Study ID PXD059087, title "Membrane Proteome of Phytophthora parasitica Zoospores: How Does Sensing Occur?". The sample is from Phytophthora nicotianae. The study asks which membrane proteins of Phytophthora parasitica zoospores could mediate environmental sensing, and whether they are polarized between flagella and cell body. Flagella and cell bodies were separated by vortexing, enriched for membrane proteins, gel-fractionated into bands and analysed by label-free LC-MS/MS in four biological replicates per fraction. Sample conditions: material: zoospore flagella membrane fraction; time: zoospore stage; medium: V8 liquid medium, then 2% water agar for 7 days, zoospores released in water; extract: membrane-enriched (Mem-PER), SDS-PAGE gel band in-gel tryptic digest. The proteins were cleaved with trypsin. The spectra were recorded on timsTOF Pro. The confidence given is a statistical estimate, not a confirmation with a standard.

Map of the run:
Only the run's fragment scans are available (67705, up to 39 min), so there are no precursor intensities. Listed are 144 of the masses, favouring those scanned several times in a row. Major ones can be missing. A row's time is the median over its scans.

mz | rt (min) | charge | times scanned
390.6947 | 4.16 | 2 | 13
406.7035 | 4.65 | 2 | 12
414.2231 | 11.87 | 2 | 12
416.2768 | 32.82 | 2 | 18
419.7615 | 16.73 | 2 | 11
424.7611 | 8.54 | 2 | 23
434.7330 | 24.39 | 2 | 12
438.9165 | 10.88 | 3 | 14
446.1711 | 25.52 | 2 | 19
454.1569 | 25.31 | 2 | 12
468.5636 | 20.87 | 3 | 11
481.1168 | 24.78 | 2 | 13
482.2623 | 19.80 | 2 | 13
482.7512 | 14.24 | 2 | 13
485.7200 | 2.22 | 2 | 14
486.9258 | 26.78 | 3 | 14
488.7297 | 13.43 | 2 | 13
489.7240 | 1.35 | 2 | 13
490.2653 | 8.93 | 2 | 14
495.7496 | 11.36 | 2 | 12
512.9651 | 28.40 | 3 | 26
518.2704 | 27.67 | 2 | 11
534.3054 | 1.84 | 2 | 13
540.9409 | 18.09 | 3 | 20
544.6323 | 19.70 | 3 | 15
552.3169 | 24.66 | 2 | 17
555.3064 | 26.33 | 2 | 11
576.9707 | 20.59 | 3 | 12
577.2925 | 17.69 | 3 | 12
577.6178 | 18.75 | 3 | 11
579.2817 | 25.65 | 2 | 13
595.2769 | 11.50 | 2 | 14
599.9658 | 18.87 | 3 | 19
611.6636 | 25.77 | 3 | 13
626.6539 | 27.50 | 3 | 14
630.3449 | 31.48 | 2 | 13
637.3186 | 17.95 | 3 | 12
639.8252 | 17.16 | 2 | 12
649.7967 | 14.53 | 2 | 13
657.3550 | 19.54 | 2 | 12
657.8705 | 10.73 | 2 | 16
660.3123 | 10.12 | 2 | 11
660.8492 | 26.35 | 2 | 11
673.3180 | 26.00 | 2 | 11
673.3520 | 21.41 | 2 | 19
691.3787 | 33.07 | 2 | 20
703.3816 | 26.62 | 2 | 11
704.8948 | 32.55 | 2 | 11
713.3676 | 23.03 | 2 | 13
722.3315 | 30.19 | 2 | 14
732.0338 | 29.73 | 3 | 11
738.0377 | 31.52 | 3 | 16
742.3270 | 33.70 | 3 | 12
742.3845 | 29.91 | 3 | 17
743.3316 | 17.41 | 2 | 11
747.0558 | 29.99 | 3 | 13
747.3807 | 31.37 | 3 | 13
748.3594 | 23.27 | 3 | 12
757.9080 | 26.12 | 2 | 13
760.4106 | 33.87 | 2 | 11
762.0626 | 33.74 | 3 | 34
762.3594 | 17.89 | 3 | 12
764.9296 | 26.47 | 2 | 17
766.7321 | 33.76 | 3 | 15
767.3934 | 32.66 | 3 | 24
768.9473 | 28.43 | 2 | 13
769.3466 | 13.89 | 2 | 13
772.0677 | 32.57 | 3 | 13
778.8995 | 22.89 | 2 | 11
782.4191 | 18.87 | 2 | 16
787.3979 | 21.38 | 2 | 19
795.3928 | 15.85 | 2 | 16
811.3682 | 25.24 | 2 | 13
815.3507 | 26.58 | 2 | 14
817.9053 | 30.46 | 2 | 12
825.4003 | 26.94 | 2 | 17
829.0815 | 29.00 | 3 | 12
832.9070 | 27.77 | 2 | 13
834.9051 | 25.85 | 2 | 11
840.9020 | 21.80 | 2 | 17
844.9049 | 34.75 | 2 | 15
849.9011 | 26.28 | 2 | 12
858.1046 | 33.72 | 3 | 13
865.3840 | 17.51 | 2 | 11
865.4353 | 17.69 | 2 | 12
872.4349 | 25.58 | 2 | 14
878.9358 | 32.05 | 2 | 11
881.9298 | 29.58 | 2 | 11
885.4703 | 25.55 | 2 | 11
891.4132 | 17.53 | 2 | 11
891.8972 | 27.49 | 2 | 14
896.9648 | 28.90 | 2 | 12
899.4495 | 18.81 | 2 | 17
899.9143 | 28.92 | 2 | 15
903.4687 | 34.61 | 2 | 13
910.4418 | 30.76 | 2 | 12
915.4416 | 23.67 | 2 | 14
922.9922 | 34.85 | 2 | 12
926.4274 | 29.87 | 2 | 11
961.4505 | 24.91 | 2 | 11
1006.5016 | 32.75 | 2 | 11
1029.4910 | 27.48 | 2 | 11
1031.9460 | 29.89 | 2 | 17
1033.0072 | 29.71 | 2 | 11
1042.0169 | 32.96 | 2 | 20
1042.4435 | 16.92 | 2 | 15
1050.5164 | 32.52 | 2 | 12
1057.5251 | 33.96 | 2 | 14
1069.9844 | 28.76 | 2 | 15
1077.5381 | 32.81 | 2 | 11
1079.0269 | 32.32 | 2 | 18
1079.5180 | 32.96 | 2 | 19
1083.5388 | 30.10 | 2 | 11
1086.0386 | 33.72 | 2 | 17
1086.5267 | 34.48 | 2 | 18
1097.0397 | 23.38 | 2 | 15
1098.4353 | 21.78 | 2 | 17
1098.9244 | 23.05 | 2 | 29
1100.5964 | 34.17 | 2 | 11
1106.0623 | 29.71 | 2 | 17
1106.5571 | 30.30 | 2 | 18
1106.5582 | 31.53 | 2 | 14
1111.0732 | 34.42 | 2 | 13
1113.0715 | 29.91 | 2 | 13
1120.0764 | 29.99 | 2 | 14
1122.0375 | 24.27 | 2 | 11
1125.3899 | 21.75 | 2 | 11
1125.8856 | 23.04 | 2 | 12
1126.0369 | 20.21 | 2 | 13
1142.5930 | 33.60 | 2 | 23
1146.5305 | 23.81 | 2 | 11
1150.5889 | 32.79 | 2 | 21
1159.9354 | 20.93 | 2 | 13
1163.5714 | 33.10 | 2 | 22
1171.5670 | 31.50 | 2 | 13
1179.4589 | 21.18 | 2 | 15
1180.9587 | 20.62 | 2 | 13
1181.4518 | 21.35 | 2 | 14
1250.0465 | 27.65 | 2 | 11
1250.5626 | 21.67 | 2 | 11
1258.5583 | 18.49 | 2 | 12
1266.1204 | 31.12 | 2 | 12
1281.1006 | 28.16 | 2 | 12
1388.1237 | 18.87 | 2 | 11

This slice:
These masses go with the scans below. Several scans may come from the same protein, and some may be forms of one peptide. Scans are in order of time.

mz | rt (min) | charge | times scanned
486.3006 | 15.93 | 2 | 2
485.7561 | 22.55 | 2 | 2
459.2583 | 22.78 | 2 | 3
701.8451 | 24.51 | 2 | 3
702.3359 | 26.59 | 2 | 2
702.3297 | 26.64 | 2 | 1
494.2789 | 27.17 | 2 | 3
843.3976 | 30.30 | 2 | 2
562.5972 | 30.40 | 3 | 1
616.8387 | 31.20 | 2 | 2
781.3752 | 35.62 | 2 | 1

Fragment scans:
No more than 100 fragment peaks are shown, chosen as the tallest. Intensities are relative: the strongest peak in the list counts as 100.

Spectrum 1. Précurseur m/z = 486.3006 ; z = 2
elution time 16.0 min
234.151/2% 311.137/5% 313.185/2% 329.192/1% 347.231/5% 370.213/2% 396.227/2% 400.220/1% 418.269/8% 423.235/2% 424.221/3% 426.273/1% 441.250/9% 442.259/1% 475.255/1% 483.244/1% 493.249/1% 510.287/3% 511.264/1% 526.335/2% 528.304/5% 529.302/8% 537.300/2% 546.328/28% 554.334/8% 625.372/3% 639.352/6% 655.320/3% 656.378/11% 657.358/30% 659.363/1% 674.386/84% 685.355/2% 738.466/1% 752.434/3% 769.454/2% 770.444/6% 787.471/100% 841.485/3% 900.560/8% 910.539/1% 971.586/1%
What each peak is: 787.471 y7 | 674.386 y6 | 657.358 y6-17 | 546.328 y5 | 656.378 y6-18 | 441.250 int IQQA | 900.560 y8 | 529.302 y5-17 | 418.269 y4 | 554.334 b5 | 770.444 y7-17 | 347.231 y3 | 625.372 b6 | 370.213 int IQQ | 769.454 y7-18 | 526.335 a5 | 426.273 b4 | 400.220 int QAIS
Top candidate: ALIQQAISK (99%)
From: Tim10-like domain-containing protein (L914_20199, W2MA28)

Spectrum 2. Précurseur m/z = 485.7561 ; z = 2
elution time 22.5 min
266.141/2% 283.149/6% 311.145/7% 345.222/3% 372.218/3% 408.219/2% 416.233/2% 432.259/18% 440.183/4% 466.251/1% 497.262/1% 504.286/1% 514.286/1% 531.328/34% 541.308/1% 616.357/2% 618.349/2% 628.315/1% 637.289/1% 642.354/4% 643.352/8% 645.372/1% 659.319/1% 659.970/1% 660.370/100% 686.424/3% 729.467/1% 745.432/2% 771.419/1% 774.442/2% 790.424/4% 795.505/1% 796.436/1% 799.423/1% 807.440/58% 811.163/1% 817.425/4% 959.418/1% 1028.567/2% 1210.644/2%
What each peak is: 660.370 y6 | 807.440 y7 | 531.328 y5 | 432.259 y4 | 283.149 a2 | 642.354 y6-18 | 440.183 b3 | 345.222 y3
Top candidate: YFEVSGIR (99%)
From: Uncharacterized protein (AM587_10004333, A0A0W8CR19)

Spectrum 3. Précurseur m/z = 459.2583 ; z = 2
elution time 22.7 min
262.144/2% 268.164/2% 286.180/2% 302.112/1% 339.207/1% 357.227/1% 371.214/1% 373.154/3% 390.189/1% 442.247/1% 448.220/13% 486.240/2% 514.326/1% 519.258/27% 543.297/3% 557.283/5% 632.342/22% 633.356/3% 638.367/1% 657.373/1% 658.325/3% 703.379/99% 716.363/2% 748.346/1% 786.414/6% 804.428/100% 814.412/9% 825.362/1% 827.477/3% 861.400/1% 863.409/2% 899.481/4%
What each peak is: 804.428 y7 | 703.379 y6 | 519.258 y4 | 632.342 y5 | 448.220 y3 | 786.414 y7-18 | 373.154 int AWD | 268.164 b3-18 | 262.144 y2 | 486.240 int LAWD | 286.180 b3 | 302.112 int WD | 638.367 b6-18 | 442.247 int ALAW
Top candidate: ITALAWDK (99%)
From: Tim10-like domain-containing protein (L914_20199, W2MA28)

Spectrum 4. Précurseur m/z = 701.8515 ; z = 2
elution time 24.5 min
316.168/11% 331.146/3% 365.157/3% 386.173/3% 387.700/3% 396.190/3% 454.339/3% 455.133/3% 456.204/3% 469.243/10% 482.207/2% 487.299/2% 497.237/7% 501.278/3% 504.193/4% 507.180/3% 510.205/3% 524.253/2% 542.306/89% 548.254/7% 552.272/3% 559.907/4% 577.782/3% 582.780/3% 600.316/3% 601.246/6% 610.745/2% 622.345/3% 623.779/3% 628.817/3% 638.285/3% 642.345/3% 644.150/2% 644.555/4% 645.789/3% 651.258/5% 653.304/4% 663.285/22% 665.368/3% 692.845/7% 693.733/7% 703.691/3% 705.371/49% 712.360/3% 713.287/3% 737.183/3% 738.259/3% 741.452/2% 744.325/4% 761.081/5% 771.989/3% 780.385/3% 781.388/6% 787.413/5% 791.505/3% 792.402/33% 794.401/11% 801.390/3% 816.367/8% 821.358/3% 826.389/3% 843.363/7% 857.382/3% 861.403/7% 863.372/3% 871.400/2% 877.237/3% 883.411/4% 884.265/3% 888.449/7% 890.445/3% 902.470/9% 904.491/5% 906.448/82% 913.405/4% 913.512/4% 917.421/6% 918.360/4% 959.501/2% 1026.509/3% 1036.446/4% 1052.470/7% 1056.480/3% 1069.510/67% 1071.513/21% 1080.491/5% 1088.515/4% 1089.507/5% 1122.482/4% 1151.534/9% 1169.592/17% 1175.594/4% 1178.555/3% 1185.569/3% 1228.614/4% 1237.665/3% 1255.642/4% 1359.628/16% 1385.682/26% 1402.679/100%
What each peak is: 1402.679 prec | 542.306 y5 | 906.448 y8 | 1069.510 y9 | 705.371 y6 | 792.402 y7 | 316.168 b3-18 | 469.243 a4 | 843.363 b7-18 | 497.237 b4 | 692.845 prec-18^2 | 387.700 y7-18^2
Top candidate: FSVYNSYPNVGR (90%)
From: Steroid-binding protein 3 (AM587_10003336, W2FUV4)

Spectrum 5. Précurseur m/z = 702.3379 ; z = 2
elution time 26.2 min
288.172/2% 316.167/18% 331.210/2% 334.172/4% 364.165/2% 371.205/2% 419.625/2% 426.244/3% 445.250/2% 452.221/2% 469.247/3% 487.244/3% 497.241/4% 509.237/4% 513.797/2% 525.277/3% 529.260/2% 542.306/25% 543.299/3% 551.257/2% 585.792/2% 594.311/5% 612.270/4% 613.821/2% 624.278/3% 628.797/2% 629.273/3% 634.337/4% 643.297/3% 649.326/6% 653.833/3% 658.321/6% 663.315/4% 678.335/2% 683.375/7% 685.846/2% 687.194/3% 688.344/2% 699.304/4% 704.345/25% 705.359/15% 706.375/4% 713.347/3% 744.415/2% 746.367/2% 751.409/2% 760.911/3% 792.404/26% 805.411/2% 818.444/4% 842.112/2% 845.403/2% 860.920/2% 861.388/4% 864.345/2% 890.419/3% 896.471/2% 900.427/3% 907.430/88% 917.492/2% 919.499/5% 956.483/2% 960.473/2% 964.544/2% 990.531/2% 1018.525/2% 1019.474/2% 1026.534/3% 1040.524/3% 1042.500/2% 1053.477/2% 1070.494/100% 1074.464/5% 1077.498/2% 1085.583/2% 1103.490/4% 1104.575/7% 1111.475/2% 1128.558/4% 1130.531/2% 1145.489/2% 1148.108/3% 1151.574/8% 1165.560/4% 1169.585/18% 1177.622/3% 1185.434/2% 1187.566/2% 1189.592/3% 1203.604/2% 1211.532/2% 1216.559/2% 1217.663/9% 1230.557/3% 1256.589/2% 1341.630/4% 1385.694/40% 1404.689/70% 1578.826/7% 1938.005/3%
Relative to scan 4, this peptide measures about 0.97 Da heavier. Shared peaks include that scan's b4, y5, y6 and y7. Moved by the same mass: that scan's y8 to 907.430, y9 to 1070.494.
What each peak is: 1070.494 y9 | 907.430 y8 | 792.404 y7 | 542.306 y5 | 316.167 b3-18 | 705.359 y6 | 612.270 b5 | 334.172 b3 | 699.304 b6 | 497.241 b4 | 469.247 a4 | 525.277 y5-17 | 688.344 y6-17 | 628.797 y11^2 | 1256.589 y11 | 331.210 y3 | 445.250 y4 | 1211.532 b11-18 | 1053.477 y9-17
Top candidate: FSVYN(deam)SYPNVGR (99%)
From: Steroid-binding protein 3 (AM587_10003336, W2FUV4)

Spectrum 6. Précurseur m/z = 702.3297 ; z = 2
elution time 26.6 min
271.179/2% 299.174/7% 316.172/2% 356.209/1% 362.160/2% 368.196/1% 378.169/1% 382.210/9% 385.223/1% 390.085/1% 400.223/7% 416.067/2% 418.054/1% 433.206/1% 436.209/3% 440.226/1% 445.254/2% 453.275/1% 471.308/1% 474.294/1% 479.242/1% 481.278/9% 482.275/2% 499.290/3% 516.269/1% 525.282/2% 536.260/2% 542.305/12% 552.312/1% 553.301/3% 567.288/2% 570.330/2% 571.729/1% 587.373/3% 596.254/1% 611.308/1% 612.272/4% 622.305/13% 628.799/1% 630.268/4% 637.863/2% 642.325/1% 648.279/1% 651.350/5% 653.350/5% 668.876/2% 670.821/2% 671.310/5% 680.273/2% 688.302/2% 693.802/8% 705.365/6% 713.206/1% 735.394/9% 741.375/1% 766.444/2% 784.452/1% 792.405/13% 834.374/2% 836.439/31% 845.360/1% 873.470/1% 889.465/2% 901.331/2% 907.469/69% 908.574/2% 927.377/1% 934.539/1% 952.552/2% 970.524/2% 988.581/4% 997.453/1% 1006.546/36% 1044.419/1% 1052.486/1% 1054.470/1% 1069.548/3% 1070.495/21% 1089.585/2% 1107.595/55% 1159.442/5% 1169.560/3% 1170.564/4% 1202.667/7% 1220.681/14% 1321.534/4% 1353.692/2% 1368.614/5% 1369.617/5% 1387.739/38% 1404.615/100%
The same precursor as scan 5 and at about the same time. Shared peaks include scan 5's b5, y4, y5, y6, y7, y9 and y11^2.
What each peak is: 1070.495 y9 | 792.405 y7 | 542.305 y5 | 705.365 y6 | 1170.564 y10 M+1 | 612.272 b5 | 1169.560 y10 | 445.254 y4 | 525.282 y5-17 | 628.799 y11^2 | 1052.486 y9-18
Top candidate: FSVYN(deam)SYPNVGR (85%) or other (15%)
From: Steroid-binding protein 3 (AM587_10003336, W2FUV4)

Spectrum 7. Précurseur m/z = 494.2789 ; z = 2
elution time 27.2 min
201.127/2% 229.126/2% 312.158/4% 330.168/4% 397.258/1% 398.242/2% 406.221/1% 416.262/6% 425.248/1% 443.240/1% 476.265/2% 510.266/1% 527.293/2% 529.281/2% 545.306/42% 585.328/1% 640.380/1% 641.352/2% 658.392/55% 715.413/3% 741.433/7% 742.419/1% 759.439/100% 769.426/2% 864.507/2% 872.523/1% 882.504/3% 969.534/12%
What each peak is: 759.439 y6 | 658.392 y5 | 545.306 y4 | 741.433 y6-18 | 416.262 y3 | 330.168 b3 | 312.158 b3-18 | 201.127 a2 | 527.293 y4-18 | 640.380 y5-18 | 742.419 y6-17 | 872.523 y7
Top candidate: DLTLEQLR (99%)
From: Steroid-binding protein 3 (AM587_10003336, W2FUV4)

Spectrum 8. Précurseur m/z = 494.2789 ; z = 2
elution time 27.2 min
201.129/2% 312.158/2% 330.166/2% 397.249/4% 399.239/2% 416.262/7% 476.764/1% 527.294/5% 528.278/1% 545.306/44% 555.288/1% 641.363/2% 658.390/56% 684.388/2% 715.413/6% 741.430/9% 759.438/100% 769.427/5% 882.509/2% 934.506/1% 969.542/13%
The same precursor as scan 7 and at about the same time. Recurring here: scan 7's b3, y3, y4, y5 and y6.
What each peak is: 759.438 y6 | 658.390 y5 | 545.306 y4 | 741.430 y6-18 | 416.262 y3 | 527.294 y4-18 | 312.158 b3-18 | 330.166 b3 | 641.363 y5-17 | 399.239 y3-17 | 528.278 y4-17
Top candidate: DLTLEQLR (99%)
From: Steroid-binding protein 3 (AM587_10003336, W2FUV4)

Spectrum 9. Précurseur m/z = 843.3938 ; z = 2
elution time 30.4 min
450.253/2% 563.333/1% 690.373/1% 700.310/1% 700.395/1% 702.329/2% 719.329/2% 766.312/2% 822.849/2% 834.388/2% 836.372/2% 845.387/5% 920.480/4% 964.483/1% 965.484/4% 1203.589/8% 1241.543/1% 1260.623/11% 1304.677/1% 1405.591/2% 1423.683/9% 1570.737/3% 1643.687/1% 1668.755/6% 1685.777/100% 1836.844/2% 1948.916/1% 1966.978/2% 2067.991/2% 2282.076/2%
What each peak is: 1685.777 prec | 1260.623 y12 | 1423.683 y13 | 1203.589 y11 | 920.480 y8 | 1570.737 y14 | 834.388 prec-18^2 | 766.312 b7 | 450.253 y4 | 700.395 y6 | 563.333 y5
Top candidate: DFYGPGEGYHLFAGR (99%)
From: Steroid-binding protein 3 (AM587_10003336, W2FUV4)

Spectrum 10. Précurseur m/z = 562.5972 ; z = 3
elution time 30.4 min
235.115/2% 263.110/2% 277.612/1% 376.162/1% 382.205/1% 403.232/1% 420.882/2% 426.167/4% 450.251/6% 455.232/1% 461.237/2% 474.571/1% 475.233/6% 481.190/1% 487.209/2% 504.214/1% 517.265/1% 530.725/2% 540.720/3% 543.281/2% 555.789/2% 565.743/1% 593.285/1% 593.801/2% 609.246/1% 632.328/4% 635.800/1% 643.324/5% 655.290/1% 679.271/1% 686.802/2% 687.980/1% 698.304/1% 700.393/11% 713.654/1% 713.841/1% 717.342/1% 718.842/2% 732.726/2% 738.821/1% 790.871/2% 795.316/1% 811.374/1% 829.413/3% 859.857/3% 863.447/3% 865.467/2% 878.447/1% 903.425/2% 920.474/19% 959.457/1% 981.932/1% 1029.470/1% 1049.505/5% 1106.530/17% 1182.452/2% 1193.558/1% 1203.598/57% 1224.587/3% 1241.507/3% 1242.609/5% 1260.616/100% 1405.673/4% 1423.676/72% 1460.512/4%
The same neutral mass as scan 9, at another charge and at about the same time. The peaks in common include scan 9's y4, y6, y8, y11, y12 and y13.
What each peak is: 1260.616 y12 | 1423.676 y13 | 1203.598 y11 | 920.474 y8 | 1106.530 y10 | 700.393 y6 | 450.251 y4 | 475.233 y13^3 | 1242.609 y12-18 | 1049.505 y9 | 426.167 b3 | 1405.673 y13-18 | 863.447 y7 | 593.285 y11-18^2
Top candidate: DFYGPGEGYHLFAGR (99%)
From: Steroid-binding protein 3 (AM587_10003336, W2FUV4)

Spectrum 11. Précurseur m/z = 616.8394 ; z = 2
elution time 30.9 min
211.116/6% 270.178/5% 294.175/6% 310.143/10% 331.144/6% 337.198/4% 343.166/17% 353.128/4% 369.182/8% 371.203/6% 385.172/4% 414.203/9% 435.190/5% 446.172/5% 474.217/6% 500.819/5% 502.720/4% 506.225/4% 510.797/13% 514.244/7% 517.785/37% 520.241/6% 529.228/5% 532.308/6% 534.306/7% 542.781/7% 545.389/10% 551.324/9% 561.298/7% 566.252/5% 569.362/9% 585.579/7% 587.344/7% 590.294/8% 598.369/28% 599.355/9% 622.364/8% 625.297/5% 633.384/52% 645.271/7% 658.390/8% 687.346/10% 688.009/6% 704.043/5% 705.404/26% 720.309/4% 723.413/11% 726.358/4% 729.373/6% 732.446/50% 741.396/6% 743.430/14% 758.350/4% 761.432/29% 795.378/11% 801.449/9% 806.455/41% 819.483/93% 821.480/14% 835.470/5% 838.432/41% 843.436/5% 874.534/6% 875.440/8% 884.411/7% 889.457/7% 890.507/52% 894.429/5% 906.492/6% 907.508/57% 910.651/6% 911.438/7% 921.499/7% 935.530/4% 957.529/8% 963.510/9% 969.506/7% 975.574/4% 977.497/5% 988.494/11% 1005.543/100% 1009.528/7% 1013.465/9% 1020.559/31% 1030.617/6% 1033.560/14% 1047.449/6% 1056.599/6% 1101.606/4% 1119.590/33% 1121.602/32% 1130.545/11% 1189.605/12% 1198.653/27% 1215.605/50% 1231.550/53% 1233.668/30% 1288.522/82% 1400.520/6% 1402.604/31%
What each peak is: 1005.543 y9 | 819.483 y7 | 633.384 y5 | 890.507 y8 | 732.446 y6 | 1119.590 y10 | 343.166 b3 | 988.494 y9-17 | 414.203 b4
Top candidate: INDASVTMLLR (99%)
From: Translation initiation factor eIF2B subunit gamma (AM588_10005346, A0A0W8DGA0)

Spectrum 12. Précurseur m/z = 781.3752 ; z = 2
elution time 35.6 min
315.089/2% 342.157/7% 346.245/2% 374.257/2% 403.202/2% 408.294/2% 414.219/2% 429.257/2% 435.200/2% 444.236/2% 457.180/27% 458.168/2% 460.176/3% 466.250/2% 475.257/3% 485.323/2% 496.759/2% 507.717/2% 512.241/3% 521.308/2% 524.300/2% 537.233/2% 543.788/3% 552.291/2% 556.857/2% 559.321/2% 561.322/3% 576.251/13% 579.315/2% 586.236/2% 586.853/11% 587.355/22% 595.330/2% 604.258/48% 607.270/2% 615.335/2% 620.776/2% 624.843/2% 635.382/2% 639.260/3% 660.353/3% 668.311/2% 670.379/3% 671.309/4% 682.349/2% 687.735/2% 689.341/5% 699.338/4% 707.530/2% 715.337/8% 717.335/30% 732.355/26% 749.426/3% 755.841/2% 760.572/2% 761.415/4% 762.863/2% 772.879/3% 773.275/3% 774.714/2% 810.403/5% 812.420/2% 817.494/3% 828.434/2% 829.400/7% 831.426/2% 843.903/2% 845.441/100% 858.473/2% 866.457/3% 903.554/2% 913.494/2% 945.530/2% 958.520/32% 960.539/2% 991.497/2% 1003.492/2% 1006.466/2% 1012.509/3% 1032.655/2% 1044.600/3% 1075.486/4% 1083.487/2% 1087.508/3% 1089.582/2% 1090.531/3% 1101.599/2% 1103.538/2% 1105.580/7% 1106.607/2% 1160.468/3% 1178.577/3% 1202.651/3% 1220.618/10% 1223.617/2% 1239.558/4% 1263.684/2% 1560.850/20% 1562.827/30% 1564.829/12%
What each peak is: none made
Top candidate: not identified

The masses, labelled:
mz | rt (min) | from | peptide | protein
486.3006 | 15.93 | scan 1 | ALIQQAISK | Tim10-like domain-containing protein (W2MA28)
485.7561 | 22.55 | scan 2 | YFEVSGIR | Uncharacterized protein (A0A0W8CR19)
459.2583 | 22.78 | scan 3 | ITALAWDK | Tim10-like domain-containing protein (W2MA28)
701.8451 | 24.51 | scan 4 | FSVYNSYPNVGR | Steroid-binding protein 3 (W2FUV4)
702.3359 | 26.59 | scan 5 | FSVYN(deam)SYPNVGR | Steroid-binding protein 3 (W2FUV4)
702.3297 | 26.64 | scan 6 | FSVYN(deam)SYPNVGR | Steroid-binding protein 3 (W2FUV4)
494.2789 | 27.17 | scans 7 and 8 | DLTLEQLR | Steroid-binding protein 3 (W2FUV4)
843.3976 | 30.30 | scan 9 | DFYGPGEGYHLFAGR | Steroid-binding protein 3 (W2FUV4)
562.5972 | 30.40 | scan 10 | DFYGPGEGYHLFAGR | Steroid-binding protein 3 (W2FUV4)
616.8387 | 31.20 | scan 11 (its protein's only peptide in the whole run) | INDASVTMLLR | Translation initiation factor eIF2B subunit gamma (A0A0W8DGA0) (rests on one peptide)
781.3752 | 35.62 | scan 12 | not assigned | -

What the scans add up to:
- Scans 1 and 3: 2 peptides of Tim10-like domain-containing protein (L914_20199, W2MA28). These scans cover residues 93-109 of its 151 residues.
- Scans 4, 5, 6, 7, 8, 9 and 10: 3 peptides of Steroid-binding protein 3 (AM587_10003336, W2FUV4). These scans cover residues 96-110, 149-160 and 166-173 of its 267 residues.